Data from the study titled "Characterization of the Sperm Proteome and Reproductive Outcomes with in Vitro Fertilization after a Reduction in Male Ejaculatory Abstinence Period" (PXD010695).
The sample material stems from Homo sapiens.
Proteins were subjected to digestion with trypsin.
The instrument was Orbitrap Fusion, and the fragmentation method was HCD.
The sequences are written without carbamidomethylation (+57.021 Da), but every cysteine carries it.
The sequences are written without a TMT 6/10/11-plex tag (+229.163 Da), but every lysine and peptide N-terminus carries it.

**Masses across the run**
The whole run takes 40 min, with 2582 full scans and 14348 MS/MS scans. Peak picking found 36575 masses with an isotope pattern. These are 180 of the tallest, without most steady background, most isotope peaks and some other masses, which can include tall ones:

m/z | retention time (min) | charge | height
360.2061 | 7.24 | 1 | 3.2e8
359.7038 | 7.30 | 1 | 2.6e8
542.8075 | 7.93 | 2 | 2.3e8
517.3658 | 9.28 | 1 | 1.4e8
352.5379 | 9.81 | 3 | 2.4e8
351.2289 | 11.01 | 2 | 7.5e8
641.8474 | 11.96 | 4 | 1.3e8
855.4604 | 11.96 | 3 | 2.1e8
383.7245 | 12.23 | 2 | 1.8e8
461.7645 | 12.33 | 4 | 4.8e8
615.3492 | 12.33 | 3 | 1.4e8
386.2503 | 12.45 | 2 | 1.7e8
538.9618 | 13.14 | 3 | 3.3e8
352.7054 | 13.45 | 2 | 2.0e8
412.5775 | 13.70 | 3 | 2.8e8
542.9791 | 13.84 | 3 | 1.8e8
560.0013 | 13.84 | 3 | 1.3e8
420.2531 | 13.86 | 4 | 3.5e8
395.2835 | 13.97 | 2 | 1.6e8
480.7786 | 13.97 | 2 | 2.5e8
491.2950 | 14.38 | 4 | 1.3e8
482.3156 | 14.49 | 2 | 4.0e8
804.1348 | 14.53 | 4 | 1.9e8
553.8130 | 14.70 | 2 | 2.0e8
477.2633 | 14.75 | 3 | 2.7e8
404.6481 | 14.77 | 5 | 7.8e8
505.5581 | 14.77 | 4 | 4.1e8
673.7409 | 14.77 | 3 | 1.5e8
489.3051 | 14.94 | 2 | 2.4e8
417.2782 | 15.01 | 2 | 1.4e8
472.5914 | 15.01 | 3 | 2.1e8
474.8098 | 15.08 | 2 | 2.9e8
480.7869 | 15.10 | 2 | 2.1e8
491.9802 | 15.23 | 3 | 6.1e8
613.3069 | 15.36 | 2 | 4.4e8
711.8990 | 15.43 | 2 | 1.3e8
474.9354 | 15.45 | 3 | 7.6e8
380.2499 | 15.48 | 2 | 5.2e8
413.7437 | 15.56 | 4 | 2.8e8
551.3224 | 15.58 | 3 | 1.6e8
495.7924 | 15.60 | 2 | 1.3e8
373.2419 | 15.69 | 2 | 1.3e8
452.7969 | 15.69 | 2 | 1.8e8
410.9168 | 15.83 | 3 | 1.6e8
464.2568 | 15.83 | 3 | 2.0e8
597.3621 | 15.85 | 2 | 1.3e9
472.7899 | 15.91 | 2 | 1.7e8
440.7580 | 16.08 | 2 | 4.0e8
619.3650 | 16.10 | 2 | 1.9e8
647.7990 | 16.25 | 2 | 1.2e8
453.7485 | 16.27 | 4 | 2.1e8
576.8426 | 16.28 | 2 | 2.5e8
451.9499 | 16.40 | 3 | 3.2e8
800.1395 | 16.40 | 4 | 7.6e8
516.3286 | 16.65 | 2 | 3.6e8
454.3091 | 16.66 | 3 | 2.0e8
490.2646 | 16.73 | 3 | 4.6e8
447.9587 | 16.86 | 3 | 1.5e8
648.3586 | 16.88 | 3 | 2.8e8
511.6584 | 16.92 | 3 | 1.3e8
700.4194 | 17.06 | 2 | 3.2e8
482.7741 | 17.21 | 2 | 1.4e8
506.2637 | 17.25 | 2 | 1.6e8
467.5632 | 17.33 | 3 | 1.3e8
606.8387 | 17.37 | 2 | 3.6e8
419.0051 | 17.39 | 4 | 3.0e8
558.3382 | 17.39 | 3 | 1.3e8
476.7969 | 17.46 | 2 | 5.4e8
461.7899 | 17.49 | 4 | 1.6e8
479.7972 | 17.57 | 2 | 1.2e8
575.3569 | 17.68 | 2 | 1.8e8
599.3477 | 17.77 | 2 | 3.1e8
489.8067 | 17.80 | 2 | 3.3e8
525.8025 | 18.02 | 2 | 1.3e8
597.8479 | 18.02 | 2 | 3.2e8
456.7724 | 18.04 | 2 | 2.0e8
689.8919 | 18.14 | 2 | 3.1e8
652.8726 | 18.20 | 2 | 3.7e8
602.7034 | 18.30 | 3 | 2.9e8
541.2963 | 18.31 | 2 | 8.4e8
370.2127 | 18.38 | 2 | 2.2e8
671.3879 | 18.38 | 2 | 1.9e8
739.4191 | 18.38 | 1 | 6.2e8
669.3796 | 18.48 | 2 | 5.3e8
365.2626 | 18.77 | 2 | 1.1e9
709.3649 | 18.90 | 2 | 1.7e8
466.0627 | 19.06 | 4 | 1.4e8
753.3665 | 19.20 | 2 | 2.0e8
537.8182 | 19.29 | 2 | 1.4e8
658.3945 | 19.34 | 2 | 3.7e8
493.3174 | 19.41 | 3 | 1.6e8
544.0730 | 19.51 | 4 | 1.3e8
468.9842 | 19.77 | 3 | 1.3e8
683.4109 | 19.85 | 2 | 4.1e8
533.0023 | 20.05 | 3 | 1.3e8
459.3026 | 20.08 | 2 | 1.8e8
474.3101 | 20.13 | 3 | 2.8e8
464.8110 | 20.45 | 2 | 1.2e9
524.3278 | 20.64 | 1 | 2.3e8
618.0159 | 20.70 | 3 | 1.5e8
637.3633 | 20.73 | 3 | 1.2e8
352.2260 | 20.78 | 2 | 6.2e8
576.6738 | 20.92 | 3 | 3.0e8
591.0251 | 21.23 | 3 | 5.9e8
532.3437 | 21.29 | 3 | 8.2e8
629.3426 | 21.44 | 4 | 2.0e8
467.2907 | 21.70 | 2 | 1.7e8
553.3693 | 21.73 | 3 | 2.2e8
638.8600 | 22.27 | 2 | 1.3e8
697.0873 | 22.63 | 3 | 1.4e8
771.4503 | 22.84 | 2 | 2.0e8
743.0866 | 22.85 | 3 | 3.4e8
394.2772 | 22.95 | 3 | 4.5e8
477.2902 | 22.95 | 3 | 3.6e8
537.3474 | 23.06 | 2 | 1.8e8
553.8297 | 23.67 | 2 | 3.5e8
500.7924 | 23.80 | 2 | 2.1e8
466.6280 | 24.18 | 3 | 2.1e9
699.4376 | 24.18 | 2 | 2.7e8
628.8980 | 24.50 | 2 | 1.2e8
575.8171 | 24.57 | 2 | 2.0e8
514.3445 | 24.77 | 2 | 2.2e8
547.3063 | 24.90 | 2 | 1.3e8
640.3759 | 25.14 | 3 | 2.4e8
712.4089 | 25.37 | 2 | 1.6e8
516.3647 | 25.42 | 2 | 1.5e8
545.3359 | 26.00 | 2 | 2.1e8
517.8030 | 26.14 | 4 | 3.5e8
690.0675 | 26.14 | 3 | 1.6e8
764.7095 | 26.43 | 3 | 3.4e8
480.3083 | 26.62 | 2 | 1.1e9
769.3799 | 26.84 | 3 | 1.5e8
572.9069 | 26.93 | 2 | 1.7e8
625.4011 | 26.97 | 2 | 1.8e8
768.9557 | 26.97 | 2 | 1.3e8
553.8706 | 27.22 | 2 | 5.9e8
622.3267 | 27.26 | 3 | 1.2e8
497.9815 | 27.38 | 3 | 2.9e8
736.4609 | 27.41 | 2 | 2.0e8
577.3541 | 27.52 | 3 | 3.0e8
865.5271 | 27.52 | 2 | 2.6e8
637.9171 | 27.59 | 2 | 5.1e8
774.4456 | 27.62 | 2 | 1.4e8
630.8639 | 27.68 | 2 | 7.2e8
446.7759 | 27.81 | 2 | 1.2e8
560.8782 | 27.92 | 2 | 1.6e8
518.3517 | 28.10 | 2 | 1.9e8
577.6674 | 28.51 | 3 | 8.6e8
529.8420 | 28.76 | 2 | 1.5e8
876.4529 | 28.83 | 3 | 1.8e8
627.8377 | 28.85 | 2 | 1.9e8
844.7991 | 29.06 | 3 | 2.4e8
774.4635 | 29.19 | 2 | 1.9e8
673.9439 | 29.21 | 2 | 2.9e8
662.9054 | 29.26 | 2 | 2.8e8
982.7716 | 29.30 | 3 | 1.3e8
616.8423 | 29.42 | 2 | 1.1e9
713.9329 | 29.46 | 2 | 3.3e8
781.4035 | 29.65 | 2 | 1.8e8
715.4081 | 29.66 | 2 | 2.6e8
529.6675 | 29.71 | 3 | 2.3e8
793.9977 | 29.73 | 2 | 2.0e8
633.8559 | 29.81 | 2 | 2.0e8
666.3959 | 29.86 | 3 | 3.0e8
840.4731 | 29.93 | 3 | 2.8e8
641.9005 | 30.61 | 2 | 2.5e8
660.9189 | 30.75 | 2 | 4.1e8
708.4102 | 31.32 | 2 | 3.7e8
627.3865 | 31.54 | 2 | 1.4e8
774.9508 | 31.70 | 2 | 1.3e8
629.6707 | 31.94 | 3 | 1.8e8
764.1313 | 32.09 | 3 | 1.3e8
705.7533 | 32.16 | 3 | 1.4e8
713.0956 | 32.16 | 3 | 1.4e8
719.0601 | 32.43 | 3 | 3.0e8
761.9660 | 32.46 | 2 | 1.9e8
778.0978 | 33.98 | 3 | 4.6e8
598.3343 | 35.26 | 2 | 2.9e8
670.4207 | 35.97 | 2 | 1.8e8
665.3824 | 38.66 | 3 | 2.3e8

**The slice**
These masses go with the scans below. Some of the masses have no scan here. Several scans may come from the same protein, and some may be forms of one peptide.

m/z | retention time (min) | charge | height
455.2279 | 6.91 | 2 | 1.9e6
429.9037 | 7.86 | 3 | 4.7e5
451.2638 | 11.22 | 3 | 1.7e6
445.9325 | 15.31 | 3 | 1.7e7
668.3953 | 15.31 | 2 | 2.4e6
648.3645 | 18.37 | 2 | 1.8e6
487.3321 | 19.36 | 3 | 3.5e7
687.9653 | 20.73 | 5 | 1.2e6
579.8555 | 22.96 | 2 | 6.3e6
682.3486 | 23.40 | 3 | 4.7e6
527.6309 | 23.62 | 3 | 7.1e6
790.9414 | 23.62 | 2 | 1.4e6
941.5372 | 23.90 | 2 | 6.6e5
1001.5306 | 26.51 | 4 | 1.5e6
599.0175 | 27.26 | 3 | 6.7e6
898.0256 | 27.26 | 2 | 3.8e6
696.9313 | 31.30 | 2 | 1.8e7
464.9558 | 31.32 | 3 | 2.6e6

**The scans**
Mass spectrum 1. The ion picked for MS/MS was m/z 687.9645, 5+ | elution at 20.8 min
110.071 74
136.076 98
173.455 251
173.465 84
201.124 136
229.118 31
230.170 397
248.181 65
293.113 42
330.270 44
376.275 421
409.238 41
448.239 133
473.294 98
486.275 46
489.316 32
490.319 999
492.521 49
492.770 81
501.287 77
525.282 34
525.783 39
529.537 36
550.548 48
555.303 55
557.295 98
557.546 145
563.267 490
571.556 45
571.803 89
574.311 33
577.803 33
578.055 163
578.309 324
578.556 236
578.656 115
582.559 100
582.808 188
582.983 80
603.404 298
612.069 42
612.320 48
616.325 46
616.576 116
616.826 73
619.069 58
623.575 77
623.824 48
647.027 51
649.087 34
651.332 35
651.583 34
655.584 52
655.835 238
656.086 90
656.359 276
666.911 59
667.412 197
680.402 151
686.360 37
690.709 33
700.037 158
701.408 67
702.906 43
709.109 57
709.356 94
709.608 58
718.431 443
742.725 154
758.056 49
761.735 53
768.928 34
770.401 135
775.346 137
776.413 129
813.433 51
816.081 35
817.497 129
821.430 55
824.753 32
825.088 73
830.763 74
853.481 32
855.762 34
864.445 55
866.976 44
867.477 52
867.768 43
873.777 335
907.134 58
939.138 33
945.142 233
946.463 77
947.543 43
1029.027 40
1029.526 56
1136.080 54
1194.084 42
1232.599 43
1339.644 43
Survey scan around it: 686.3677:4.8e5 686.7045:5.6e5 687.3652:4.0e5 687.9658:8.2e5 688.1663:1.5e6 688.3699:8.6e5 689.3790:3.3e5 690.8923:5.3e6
Fragment matches:
m/z 376.275: y1+
m/z 490.319: y2+
m/z 603.404: y3+
m/z 718.431: y4+
m/z 817.497: y5+
m/z 555.303: y7++
m/z 448.239: b1+
m/z 563.267: b2+
m/z 775.346: b4+
m/z 866.976: b9++
m/z 656.359: b11+++
m/z 700.037: b12+++
m/z 742.725: b13+++
m/z 776.413: b14+++
m/z 830.763: b15+++
m/z 873.777: b16+++
m/z 945.142: b18+++
m/z 473.294: y2-NH3+
m/z 701.408: y4-NH3+
m/z 201.124: int EV-CO
m/z 229.118: int EV
m/z 293.113: int YE
m/z 813.433: int PDKAGD
m/z 110.071: imm(H)
m/z 136.076: imm(Y)
m/z 230.170: whole tag
m/z 867.477: b9++ 13C
Shortlist:
1. W[Dioxidation]DPDKAGDKPHMQTYEVDLNK (confidence 90%)
Protein: Succinate dehydrogenase [ubiquinone] iron-sulfur subunit, mitochondrial (SDHB, P21912)

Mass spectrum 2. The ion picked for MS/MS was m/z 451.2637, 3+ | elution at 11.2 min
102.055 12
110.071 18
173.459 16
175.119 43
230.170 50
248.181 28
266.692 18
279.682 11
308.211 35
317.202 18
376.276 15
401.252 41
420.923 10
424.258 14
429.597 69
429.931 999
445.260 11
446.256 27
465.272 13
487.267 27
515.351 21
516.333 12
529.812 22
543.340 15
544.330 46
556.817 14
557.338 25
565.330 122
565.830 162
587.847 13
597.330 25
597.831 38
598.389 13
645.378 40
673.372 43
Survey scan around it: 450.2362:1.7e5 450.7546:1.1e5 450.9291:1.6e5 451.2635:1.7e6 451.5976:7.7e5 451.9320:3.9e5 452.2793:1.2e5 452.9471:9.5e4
Fragment matches:
m/z 175.119: y1+
m/z 266.692: y2++
m/z 317.202: b1+
m/z 544.330: b3+
m/z 673.372: b4+
m/z 515.351: y2-NH3+
m/z 516.333: a3+
m/z 645.378: a4+
m/z 429.931: prec-CH4SO+++
m/z 445.260: prec-H2O+++
m/z 102.055: imm(E)
m/z 230.170: whole tag
Shortlist:
1. SLNEM[Oxidation]KR (confidence 90%)
Protein: Polyunsaturated fatty acid lipoxygenase ALOX15B (ALOX15B, O15296) (or a close relative)

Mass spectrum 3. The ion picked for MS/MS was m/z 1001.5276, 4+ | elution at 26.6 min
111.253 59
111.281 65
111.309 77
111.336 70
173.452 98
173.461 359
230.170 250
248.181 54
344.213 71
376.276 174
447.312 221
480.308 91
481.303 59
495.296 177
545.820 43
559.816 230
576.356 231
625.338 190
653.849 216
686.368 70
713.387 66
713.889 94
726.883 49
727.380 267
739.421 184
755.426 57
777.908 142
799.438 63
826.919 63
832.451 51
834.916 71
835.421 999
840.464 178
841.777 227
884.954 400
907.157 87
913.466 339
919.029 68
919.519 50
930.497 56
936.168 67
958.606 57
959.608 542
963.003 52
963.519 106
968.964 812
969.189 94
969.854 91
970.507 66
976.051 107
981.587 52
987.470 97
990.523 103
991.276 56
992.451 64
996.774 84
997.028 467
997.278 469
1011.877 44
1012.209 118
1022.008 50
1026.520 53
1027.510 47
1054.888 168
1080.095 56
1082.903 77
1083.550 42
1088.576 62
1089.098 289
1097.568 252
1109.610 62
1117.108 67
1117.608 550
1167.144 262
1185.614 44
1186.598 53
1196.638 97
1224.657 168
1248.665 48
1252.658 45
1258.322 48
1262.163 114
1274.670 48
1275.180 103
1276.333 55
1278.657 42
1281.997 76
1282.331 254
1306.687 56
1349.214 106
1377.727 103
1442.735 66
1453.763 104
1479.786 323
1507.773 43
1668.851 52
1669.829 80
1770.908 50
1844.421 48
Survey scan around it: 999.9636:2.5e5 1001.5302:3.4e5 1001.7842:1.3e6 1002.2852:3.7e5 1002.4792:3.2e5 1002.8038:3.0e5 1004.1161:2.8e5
Fragment matches:
m/z 376.276: y1+
m/z 447.312: y2+
m/z 576.356: y3+
m/z 739.421: y4+
m/z 840.464: y5+
m/z 1097.568: y7+
m/z 1196.638: y8+
m/z 1479.786: y11+
m/z 919.029: y12++
m/z 976.051: y13++
m/z 1089.098: y15++
m/z 1117.608: y16++
m/z 1167.144: y17++
m/z 1224.657: y18++
m/z 1275.180: y19++
m/z 1442.735: y22++
m/z 495.296: b4++
m/z 559.816: b5++
m/z 625.338: b6++
m/z 1306.687: b7+
m/z 653.849: b7++
m/z 1453.763: b8+
m/z 727.380: b8++
m/z 777.908: b9++
m/z 1669.829: b10+
m/z 835.421: b10++
m/z 884.954: b11++
m/z 913.466: b12++
m/z 1026.520: b14++
m/z 1262.163: b16++
m/z 841.777: b16+++
m/z 907.157: b18+++
m/z 936.168: b19+++
m/z 969.189: b20+++
m/z 1011.877: b21+++
m/z 1054.888: b22+++
m/z 1088.576: b23+++
m/z 1080.095: y15-H2O++
m/z 996.774: prec-H2O++++
m/z 997.028: prec-NH3++++
m/z 230.170: whole tag
m/z 997.278: prec-NH3++++ 13C
m/z 1012.209: b21+++ 13C
Shortlist:
1. CKLEEMGFTDVGPENKPVSVQETYEAK as its M+1 isotope (confidence 99%)
Protein: Septin-10 (SEPTIN10, Q9P0V9)

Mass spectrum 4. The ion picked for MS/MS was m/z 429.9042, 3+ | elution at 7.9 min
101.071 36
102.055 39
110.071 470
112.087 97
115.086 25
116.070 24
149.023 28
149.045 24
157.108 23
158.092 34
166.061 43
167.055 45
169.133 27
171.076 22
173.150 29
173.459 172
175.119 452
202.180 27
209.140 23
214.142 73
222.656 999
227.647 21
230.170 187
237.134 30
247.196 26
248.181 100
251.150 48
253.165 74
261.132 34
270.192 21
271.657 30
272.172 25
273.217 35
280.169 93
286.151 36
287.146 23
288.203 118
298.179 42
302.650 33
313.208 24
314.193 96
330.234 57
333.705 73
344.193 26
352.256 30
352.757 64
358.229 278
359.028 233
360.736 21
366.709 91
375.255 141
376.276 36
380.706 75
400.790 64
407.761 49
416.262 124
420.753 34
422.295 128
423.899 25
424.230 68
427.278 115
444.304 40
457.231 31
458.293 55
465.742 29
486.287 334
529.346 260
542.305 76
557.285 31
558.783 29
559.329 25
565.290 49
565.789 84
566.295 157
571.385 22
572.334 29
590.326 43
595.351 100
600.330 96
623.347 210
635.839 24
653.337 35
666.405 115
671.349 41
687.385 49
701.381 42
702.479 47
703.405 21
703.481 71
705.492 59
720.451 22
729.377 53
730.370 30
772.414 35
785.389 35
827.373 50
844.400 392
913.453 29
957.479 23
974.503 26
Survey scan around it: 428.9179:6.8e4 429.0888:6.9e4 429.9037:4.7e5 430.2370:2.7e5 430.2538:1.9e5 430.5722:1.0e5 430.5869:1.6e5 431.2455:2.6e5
Fragment matches:
m/z 175.119: y1+
m/z 444.304: y3+
m/z 222.656: y3++
m/z 559.329: y4+
m/z 280.169: y4++
m/z 465.742: y7++
m/z 358.229: b1+
m/z 486.287: b2+
m/z 600.330: b3+
m/z 729.377: b4+
m/z 844.400: b5+
m/z 957.479: b6+
m/z 157.108: y1-H2O+
m/z 158.092: y1-NH3+
m/z 313.208: y2-H2O+
m/z 314.193: y2-NH3+
m/z 427.278: y3-NH3+
m/z 214.142: y3-NH3++
m/z 542.305: y4-NH3+
m/z 271.657: y4-NH3++
m/z 671.349: y5-NH3+
m/z 785.389: y6-NH3+
m/z 913.453: y7-NH3+
m/z 457.231: y7-NH3++
m/z 827.373: b5-NH3+
m/z 330.234: a1+
m/z 458.293: a2+
m/z 572.334: a3+
m/z 701.381: a4+
m/z 423.899: prec-H2O+++
m/z 424.230: prec-NH3+++
m/z 270.192: int LR
m/z 101.071: imm(Q)
m/z 102.055: imm(E)
m/z 112.087: imm(R-NH3)
m/z 230.170: whole tag
Shortlist:
1. QQNEDLRR (confidence 99%)
Protein: Alpha-(1,6)-fucosyltransferase (FUT8, Q9BYC5)

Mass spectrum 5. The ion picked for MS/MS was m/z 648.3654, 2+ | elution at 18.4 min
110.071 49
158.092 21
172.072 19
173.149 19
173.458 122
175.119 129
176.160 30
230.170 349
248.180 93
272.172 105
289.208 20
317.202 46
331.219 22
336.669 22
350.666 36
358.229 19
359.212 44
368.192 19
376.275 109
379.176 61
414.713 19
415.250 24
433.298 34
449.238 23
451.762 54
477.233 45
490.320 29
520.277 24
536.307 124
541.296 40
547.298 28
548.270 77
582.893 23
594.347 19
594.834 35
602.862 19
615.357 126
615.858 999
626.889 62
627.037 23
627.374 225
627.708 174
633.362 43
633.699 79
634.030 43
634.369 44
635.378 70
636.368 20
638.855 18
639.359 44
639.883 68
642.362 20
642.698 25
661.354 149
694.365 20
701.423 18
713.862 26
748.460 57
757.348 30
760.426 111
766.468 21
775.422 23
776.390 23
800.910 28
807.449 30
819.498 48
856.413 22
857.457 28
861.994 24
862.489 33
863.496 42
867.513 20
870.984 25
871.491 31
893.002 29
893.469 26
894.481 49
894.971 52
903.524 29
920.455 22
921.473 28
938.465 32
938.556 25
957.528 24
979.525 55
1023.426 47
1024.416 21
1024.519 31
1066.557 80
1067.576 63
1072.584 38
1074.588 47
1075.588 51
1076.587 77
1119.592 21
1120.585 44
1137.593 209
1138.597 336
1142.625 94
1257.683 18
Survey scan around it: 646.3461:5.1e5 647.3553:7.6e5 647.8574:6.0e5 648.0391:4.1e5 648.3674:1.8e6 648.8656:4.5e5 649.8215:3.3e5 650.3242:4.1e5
Fragment matches:
m/z 376.275: y1+
m/z 536.307: y2+
m/z 635.378: y3+
m/z 748.460: y4+
m/z 819.498: y5+
m/z 979.525: y6+
m/z 317.202: b1+
m/z 477.233: b2+
m/z 548.270: b3+
m/z 661.354: b4+
m/z 760.426: b5+
m/z 920.455: b6+
m/z 289.208: a1+
m/z 449.238: a2+
m/z 520.277: a3+
m/z 633.362: a4+
m/z 639.359: prec-H2O++
m/z 230.170: whole tag
Shortlist:
1. SCALVCK (confidence 99%)
Protein: F-box/SPRY domain-containing protein 1 (FBXO45, P0C2W1)
Likely interfering peptide: EATYINK, charge 2, m/z 648.88; its peaks: y2+ 490.320, b4+ 694.365, y4+ 766.468, b5+ 807.449, y5+ 867.513, y6+ 938.556

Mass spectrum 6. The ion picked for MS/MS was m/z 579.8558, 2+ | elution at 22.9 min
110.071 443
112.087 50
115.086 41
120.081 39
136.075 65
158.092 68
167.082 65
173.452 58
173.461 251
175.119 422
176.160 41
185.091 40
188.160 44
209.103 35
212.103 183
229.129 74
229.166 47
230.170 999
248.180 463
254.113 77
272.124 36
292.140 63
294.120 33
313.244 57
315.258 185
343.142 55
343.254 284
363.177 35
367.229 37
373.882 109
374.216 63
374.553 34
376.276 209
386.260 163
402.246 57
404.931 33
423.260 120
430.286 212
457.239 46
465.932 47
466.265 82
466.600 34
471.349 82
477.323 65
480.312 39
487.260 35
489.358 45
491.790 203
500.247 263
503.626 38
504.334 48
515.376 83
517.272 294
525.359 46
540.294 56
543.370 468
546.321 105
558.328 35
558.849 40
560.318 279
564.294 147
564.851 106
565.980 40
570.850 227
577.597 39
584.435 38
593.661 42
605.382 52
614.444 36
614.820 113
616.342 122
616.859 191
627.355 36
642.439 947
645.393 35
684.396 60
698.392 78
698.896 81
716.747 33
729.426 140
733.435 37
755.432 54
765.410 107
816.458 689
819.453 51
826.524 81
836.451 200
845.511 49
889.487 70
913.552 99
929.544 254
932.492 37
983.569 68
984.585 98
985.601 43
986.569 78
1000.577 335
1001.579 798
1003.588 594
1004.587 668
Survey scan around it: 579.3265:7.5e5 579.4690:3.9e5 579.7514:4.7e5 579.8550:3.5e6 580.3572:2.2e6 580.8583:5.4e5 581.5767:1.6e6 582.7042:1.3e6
Fragment matches:
m/z 175.119: y1+
m/z 517.272: y5+
m/z 616.342: y6+
m/z 729.426: y7+
m/z 816.458: y8+
m/z 343.254: b1+
m/z 430.286: b2+
m/z 543.370: b3+
m/z 642.439: b4+
m/z 826.524: b6+
m/z 913.552: b7+
m/z 984.585: b8+
m/z 158.092: y1-NH3+
m/z 229.129: y2-NH3+
m/z 500.247: y5-NH3+
m/z 525.359: b3-H2O+
m/z 315.258: a1+
m/z 515.376: a3+
m/z 614.444: a4+
m/z 570.850: prec-H2O++
m/z 254.113: int PSS-H2O
m/z 272.124: int PSS
m/z 112.087: imm(R-NH3)
m/z 230.170: whole tag
Shortlist:
1. LSLVPSSAR (confidence 99%)
Protein: FAD synthase (FLAD1, Q8NFF5)

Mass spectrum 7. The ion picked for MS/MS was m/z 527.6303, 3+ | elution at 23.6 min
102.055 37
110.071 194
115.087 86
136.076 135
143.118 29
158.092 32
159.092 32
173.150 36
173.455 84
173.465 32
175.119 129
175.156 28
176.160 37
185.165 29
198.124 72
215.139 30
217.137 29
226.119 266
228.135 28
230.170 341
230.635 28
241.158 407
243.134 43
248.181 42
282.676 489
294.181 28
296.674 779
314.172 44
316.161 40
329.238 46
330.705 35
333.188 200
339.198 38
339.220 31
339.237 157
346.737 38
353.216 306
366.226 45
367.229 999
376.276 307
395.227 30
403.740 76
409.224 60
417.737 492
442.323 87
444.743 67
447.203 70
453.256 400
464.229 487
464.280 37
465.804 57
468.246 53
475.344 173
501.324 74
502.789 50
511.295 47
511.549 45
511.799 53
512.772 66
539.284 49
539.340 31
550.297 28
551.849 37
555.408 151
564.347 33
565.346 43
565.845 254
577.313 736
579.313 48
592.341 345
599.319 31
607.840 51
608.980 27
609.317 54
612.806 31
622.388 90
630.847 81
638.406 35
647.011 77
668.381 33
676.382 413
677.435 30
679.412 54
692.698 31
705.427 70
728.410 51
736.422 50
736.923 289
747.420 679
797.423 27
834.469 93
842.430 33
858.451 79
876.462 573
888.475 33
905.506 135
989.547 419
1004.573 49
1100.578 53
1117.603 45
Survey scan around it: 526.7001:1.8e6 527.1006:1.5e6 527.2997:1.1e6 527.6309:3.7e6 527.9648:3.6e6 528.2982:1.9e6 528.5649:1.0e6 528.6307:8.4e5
Fragment matches:
m/z 175.119: y1+
m/z 333.188: y3+
m/z 464.229: y4+
m/z 577.313: y5+
m/z 676.382: y6+
m/z 747.420: y7+
m/z 876.462: y8+
m/z 989.547: y9+
m/z 1117.603: y10+
m/z 367.229: b1+
m/z 464.280: b2+
m/z 592.341: b3+
m/z 296.674: b3++
m/z 705.427: b4+
m/z 353.216: b4++
m/z 834.469: b5+
m/z 417.737: b5++
m/z 905.506: b6+
m/z 453.256: b6++
m/z 1004.573: b7+
m/z 502.789: b7++
m/z 158.092: y1-NH3+
m/z 316.161: y3-NH3+
m/z 447.203: y4-NH3+
m/z 858.451: y8-H2O+
m/z 1100.578: y10-NH3+
m/z 550.297: y10-H2O++
m/z 599.319: y11-NH3++
m/z 409.224: b5-NH3++
m/z 888.475: b6-NH3+
m/z 444.743: b6-NH3++
m/z 339.237: a1+
m/z 564.347: a3+
m/z 677.435: a4+
m/z 198.124: int PQ-CO
m/z 215.139: int LE-CO
m/z 226.119: int PQ
m/z 243.134: int LE
m/z 314.172: int LEA
m/z 468.246: int PQLE
m/z 539.284: int PQLEA
m/z 102.055: imm(E)
m/z 110.071: imm(H)
m/z 230.170: whole tag
Shortlist:
1. HPQLEAVLMGTR (confidence 99%)
Protein: FAD synthase (FLAD1, Q8NFF5)

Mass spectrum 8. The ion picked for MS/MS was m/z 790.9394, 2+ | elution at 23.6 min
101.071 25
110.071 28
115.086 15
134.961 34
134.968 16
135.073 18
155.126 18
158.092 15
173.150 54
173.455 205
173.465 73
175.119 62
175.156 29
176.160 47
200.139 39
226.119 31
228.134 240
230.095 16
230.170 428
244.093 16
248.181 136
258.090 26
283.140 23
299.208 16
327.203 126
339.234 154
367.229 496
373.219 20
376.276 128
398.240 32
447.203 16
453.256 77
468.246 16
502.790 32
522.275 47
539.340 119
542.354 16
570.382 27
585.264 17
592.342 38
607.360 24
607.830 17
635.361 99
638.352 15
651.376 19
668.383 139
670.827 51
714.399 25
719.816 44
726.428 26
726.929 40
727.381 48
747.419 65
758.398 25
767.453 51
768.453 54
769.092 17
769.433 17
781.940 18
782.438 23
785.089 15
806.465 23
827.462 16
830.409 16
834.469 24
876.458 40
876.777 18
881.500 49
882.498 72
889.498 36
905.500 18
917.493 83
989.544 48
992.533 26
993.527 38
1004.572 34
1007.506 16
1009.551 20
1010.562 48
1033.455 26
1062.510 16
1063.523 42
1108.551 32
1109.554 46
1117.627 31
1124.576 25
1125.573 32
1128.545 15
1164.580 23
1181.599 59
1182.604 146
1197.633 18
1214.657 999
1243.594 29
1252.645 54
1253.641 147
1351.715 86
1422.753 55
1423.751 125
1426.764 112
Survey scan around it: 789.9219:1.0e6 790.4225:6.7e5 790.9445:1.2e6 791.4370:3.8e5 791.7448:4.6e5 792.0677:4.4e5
The same neutral mass as scan 7, in a different charge state and at about the same time. Shared peaks include that scan's b6+, b6++, b7+, b7++, y1+, y7+, y8+ and y9+.
Fragment matches:
m/z 175.119: y1+
m/z 747.419: y7+
m/z 876.458: y8+
m/z 989.544: y9+
m/z 1214.657: y11+
m/z 607.830: y11++
m/z 367.229: b1+
m/z 592.342: b3+
m/z 834.469: b5+
m/z 905.500: b6+
m/z 453.256: b6++
m/z 1004.572: b7+
m/z 502.790: b7++
m/z 158.092: y1-NH3+
m/z 447.203: y4-NH3+
m/z 1197.633: y11-NH3+
m/z 339.234: a1+
m/z 781.940: prec-H2O++
m/z 468.246: int PQLE
m/z 638.352: int PQLEAV
m/z 101.071: imm(Q)
m/z 110.071: imm(H)
m/z 230.170: whole tag
m/z 782.438: prec-H2O++ 13C
Shortlist:
1. HPQLEAVLMGTR (confidence 99%)
Protein: FAD synthase (FLAD1, Q8NFF5)

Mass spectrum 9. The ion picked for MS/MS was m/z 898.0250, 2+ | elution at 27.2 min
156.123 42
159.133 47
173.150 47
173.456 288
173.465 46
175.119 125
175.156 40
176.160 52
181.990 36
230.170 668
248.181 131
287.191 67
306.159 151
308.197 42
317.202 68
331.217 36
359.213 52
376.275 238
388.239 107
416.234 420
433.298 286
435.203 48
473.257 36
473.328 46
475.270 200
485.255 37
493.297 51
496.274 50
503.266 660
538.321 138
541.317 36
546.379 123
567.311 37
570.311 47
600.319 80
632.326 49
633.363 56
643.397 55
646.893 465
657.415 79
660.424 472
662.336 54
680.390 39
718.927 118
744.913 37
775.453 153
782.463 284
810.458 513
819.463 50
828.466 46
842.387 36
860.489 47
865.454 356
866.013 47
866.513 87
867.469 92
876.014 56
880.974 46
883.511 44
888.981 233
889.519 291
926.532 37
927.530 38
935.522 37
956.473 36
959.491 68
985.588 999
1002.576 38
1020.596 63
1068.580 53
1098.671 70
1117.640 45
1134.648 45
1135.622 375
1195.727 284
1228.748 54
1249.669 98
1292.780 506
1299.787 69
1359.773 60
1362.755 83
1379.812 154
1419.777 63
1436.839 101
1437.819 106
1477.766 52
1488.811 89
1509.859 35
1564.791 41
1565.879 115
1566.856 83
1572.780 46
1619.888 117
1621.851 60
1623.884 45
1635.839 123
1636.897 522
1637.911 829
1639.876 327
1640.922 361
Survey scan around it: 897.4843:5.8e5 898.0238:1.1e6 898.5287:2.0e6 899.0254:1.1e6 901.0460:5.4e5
Fragment matches:
m/z 376.275: y1+
m/z 433.298: y2+
m/z 546.379: y3+
m/z 660.424: y4+
m/z 775.453: y5+
m/z 985.588: y7+
m/z 493.297: y7++
m/z 1098.671: y8+
m/z 1195.727: y9+
m/z 1292.780: y10+
m/z 646.893: y10++
m/z 1379.812: y11+
m/z 287.191: b1+
m/z 416.234: b2+
m/z 503.266: b3+
m/z 600.319: b4+
m/z 810.458: b6+
m/z 1020.596: b8+
m/z 1135.622: b9+
m/z 1249.669: b10+
m/z 1362.755: b11+
m/z 1419.777: b12+
m/z 643.397: y4-NH3+
m/z 485.255: b3-H2O+
m/z 1002.576: b8-H2O+
m/z 388.239: a2+
m/z 475.270: a3+
m/z 782.463: a6+
m/z 308.197: int PPL
m/z 633.363: int PPLPLD
m/z 230.170: whole tag
Shortlist:
1. GESPPLPLDNLGK (confidence 99%)
Protein: Polyunsaturated fatty acid lipoxygenase ALOX15B (ALOX15B, O15296)

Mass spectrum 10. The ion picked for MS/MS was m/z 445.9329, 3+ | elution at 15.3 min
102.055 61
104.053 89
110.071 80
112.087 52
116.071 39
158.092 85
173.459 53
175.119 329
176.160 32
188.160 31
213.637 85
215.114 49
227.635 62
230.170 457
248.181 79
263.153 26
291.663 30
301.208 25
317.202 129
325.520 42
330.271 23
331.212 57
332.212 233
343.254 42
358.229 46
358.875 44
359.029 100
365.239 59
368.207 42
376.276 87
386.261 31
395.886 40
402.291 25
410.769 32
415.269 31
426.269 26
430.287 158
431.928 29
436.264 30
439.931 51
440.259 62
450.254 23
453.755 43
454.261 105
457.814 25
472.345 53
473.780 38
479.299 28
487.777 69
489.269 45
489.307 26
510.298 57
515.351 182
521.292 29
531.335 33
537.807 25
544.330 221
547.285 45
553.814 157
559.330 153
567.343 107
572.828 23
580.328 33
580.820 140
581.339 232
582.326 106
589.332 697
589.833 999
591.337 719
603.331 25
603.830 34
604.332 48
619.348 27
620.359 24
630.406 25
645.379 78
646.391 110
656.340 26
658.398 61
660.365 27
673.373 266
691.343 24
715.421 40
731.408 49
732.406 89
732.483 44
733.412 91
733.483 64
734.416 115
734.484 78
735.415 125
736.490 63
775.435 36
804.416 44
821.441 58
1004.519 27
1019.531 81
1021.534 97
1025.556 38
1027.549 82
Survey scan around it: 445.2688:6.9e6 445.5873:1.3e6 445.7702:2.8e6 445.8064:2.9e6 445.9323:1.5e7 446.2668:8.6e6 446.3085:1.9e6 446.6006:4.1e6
Compared with scan 2, the neutral mass is about 15.99 Da lighter. The peaks in common include scan 2's b1+, b3+, b4+ and y1+.
Fragment matches:
m/z 175.119: y1+
m/z 332.212: y3++
m/z 453.755: y5++
m/z 510.298: y6++
m/z 317.202: b1+
m/z 430.287: b2+
m/z 544.330: b3+
m/z 673.373: b4+
m/z 804.416: b5+
m/z 581.339: b6++
m/z 158.092: y1-NH3+
m/z 515.351: y2-NH3+
m/z 646.391: y3-NH3+
m/z 775.435: y4-NH3+
m/z 656.340: b4-NH3+
m/z 572.828: b6-NH3++
m/z 402.291: a2+
m/z 645.379: a4+
m/z 439.931: prec-H2O+++
m/z 440.259: prec-NH3+++
m/z 102.055: imm(E)
m/z 104.053: imm(M)
m/z 112.087: imm(R-NH3)
m/z 230.170: whole tag
Shortlist:
1. SLNEMKR (confidence 95%)
Protein: Polyunsaturated fatty acid lipoxygenase ALOX15B (ALOX15B, O15296) (or a close relative)

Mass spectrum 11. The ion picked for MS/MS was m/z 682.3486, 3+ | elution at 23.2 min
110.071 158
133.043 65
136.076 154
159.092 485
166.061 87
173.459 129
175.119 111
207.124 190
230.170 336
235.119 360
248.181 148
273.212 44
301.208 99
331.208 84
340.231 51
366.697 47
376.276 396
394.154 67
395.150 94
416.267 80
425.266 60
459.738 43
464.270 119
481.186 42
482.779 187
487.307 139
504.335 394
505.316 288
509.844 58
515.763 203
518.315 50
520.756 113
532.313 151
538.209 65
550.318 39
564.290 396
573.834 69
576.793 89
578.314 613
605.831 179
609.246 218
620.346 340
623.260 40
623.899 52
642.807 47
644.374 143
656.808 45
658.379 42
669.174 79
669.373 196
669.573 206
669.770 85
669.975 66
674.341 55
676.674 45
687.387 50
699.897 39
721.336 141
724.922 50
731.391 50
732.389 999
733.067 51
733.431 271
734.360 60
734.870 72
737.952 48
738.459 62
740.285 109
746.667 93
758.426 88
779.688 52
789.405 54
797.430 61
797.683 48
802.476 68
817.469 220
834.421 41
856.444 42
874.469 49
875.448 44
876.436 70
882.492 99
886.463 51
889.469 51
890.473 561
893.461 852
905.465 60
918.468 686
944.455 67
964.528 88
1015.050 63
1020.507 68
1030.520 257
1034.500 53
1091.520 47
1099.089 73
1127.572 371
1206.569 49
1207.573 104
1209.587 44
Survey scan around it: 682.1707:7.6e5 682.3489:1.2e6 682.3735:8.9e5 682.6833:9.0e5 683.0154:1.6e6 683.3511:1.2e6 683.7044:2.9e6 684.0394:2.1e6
Fragment matches:
m/z 376.276: y1+
m/z 505.316: y2+
m/z 620.346: y3+
m/z 733.431: y4+
m/z 893.461: y5+
m/z 1030.520: y6+
m/z 515.763: y6++
m/z 1127.572: y7+
m/z 564.290: y7++
m/z 734.360: y10++
m/z 301.208: b1+
m/z 464.270: b2+
m/z 578.314: b3+
m/z 732.389: b5+
m/z 918.468: b6+
m/z 576.793: b8++
m/z 656.808: b9++
m/z 487.307: y2-H2O+
m/z 875.448: y5-H2O+
m/z 876.436: y5-NH3+
m/z 273.212: a1+
m/z 550.318: a3+
m/z 890.473: a6+
m/z 676.674: prec-NH3+++
m/z 207.124: int PH-CO
m/z 235.119: int PH
m/z 395.150: int PHC
m/z 623.260: int PHCLD
m/z 110.071: imm(H)
m/z 133.043: imm(C(cam))
m/z 136.076: imm(Y)
m/z 159.092: imm(W)
m/z 230.170: whole tag
Shortlist:
1. AYNPGWPHCLDEK (confidence 99%)
Protein: Polyunsaturated fatty acid lipoxygenase ALOX15B (ALOX15B, O15296)

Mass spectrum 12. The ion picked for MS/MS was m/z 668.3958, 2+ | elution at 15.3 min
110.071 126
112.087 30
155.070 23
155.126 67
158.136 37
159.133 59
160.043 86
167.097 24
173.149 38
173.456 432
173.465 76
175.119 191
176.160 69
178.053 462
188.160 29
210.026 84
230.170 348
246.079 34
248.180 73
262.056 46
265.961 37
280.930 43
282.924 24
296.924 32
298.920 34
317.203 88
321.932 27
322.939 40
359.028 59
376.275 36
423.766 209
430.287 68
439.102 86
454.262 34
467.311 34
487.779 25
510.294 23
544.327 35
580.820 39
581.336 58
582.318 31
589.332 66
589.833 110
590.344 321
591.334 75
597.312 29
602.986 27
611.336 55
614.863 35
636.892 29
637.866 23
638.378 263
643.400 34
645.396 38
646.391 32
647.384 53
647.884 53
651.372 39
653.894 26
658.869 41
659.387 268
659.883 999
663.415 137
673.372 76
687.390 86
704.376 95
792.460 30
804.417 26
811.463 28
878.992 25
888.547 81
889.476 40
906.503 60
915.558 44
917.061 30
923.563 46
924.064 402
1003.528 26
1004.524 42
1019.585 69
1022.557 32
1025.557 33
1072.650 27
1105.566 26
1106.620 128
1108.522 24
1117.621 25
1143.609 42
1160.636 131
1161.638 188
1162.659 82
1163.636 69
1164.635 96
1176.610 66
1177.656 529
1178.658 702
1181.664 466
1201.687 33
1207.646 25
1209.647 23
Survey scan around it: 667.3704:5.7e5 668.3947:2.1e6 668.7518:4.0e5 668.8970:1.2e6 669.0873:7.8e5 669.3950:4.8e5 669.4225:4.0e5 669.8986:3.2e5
Same neutral mass as scan 10, in a different charge state and at about the same time. Shared peaks include scan 10's b1+, b2+, b3+, b4+, b5+, b6++, y1+ and y6++.
Fragment matches:
m/z 175.119: y1+
m/z 663.415: y3+
m/z 792.460: y4+
m/z 906.503: y5+
m/z 1019.585: y6+
m/z 510.294: y6++
m/z 317.203: b1+
m/z 430.287: b2+
m/z 544.327: b3+
m/z 673.372: b4+
m/z 804.417: b5+
m/z 581.336: b6++
m/z 646.391: y3-NH3+
m/z 889.476: y5-NH3+
m/z 659.387: prec-H2O++
m/z 659.883: prec-NH3++
m/z 112.087: imm(R-NH3)
m/z 230.170: whole tag
Shortlist:
1. SLNEMKR (confidence 95%)
Protein: Polyunsaturated fatty acid lipoxygenase ALOX15B (ALOX15B, O15296) (or a close relative)

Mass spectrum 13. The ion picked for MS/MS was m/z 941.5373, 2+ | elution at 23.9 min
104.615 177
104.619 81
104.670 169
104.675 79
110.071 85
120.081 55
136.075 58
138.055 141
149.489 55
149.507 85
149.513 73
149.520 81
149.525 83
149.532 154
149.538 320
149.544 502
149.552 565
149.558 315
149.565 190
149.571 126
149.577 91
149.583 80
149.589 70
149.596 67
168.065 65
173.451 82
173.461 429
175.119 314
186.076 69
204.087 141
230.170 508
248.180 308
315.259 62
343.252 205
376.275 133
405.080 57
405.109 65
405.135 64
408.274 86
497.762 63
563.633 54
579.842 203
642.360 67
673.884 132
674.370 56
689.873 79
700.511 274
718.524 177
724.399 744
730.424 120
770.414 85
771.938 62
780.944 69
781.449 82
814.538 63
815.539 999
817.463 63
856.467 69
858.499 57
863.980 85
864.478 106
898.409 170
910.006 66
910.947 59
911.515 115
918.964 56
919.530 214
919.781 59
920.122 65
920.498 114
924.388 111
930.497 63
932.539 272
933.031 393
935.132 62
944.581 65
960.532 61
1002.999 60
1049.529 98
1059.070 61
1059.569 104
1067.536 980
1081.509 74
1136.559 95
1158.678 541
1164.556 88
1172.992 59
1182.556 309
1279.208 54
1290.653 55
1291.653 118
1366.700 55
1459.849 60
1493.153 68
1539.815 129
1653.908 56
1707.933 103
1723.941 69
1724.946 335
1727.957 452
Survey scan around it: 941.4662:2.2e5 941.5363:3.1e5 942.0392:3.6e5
Fragment matches:
m/z 175.119: y1+
m/z 724.399: y6+
m/z 1067.536: y9+
m/z 1182.556: y10+
m/z 1539.815: y11+
m/z 770.414: y11++
m/z 343.252: b1+
m/z 700.511: b2+
m/z 815.539: b3+
m/z 944.581: b4+
m/z 1158.678: b6+
m/z 579.842: b6++
m/z 673.884: b8++
m/z 1459.849: b9+
m/z 730.424: b9++
m/z 780.944: b10++
m/z 1049.529: y9-H2O+
m/z 1164.556: y10-H2O+
m/z 771.938: b10-H2O++
m/z 315.259: a1+
m/z 932.539: prec-H2O++
m/z 933.031: prec-NH3++
m/z 120.081: imm(F)
m/z 230.170: whole tag
m/z 781.449: b10++ 13C
Shortlist:
1. IKN[Deamidated]EVDSTLTFR (confidence 99%)
Protein: Succinate dehydrogenase [ubiquinone] iron-sulfur subunit, mitochondrial (SDHB, P21912)

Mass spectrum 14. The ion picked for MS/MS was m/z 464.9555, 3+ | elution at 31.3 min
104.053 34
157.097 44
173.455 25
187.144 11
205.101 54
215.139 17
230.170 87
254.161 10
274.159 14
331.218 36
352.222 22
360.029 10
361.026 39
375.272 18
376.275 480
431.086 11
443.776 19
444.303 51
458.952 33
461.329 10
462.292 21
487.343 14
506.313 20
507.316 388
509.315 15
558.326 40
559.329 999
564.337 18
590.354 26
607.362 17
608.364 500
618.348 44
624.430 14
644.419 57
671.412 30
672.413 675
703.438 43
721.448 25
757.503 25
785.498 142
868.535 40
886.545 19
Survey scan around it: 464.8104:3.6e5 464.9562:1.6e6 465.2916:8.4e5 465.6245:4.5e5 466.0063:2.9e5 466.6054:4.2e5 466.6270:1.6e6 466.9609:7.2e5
Fragment matches:
m/z 376.275: y1+
m/z 507.316: y2+
m/z 254.161: y2++
m/z 608.364: y3+
m/z 721.448: y4+
m/z 331.218: b1+
m/z 444.303: b2+
m/z 559.329: b3+
m/z 672.413: b4+
m/z 785.498: b5+
m/z 886.545: b6+
m/z 590.354: y3-H2O+
m/z 703.438: y4-H2O+
m/z 352.222: y4-H2O++
m/z 868.535: b6-H2O+
m/z 644.419: a4+
m/z 757.503: a5+
m/z 458.952: prec-H2O+++
m/z 187.144: int LT-CO
m/z 215.139: int LT
m/z 104.053: imm(M)
m/z 230.170: whole tag
Shortlist:
1. TLDLLTMK (confidence 99%)
Protein: Septin-10 (SEPTIN10, Q9P0V9)

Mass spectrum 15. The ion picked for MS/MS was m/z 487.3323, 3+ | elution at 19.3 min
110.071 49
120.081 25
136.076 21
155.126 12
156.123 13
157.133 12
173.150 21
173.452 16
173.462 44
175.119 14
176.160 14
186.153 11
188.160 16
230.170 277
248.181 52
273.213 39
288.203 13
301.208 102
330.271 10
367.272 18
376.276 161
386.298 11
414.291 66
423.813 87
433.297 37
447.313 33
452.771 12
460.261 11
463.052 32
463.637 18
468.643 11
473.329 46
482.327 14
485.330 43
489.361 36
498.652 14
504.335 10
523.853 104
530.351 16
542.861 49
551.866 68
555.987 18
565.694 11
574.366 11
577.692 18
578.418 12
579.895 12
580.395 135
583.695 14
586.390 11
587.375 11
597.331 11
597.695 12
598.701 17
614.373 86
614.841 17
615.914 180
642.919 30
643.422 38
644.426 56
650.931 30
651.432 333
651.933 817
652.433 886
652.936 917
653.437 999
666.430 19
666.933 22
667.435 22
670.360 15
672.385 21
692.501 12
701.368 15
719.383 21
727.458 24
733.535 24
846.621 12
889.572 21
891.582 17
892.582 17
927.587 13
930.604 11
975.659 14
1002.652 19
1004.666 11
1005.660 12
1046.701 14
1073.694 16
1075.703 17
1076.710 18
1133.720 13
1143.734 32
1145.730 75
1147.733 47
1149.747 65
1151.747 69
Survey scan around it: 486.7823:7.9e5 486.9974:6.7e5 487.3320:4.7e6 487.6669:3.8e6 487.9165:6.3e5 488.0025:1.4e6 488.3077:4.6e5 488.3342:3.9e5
Fragment matches:
m/z 376.276: y1+
m/z 733.535: y2+
m/z 367.272: y2++
m/z 846.621: y3+
m/z 423.813: y3++
m/z 975.659: y4+
m/z 1046.701: y5+
m/z 523.853: y5++
m/z 580.395: y6++
m/z 301.208: b1+
m/z 414.291: b2+
m/z 485.330: b3+
m/z 614.373: b4+
m/z 727.458: b5+
m/z 542.861: b6++
m/z 273.213: a1+
m/z 386.298: a2+
m/z 230.170: whole tag
Shortlist:
1. AIAEIKK (confidence 75%)
2. ALAEIKK (confidence 15%)
Protein: Succinate dehydrogenase [ubiquinone] iron-sulfur subunit, mitochondrial (SDHB, P21912) (or a close relative)

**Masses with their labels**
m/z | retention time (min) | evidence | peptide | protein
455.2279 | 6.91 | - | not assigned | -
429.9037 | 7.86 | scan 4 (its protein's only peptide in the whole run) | QQNEDLRR | FUT8 (rests on one peptide)
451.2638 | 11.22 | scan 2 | SLNEM[Oxidation]KR | ALOX15B (or a close relative)
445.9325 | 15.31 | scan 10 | SLNEMKR | ALOX15B (or a close relative)
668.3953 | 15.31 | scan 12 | SLNEMKR | ALOX15B (or a close relative)
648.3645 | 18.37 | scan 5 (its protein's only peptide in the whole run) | SCALVCK | FBXO45 (rests on one peptide)
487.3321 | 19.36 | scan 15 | AIAEIKK (I or L uncertain) | SDHB (or a close relative)
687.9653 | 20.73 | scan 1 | W[Dioxidation]DPDKAGDKPHMQTYEVDLNK | SDHB
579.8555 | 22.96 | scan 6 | LSLVPSSAR | FLAD1
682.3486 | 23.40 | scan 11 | AYNPGWPHCLDEK | ALOX15B
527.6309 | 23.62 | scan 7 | HPQLEAVLMGTR | FLAD1
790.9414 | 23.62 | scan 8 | HPQLEAVLMGTR | FLAD1
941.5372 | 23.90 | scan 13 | IKN[Deamidated]EVDSTLTFR | SDHB
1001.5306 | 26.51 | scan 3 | CKLEEMGFTDVGPENKPVSVQETYEAK as its M+1 isotope | SEPTIN10
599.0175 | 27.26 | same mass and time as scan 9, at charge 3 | GESPPLPLDNLGK | ALOX15B
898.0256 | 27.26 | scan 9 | GESPPLPLDNLGK | ALOX15B
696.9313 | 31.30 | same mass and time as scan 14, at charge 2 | TLDLLTMK | SEPTIN10
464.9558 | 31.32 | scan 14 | TLDLLTMK | SEPTIN10

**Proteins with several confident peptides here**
- Scans 1, 13 and 15: 3 peptides of Succinate dehydrogenase [ubiquinone] iron-sulfur subunit, mitochondrial (SDHB, P21912). These scans cover residues 47-67, 79-90 and 262-268 of its 280 residues. 1 of the peptides could also come from a close relative.
- Scans 2, 9, 10, 11 and 12: 3 peptides of Polyunsaturated fatty acid lipoxygenase ALOX15B (ALOX15B, O15296). These scans cover residues 31-43, 153-165 and 209-215 of its 676 residues. 1 of the peptides could also come from a close relative.
- Scans 3 and 14: 2 peptides of Septin-10 (SEPTIN10, Q9P0V9). These scans cover residues 188-195 and 325-351 of its 454 residues.
- Scans 6, 7 and 8: 2 peptides of FAD synthase (FLAD1, Q8NFF5). These scans cover residues 220-228 and 478-489 of its 587 residues.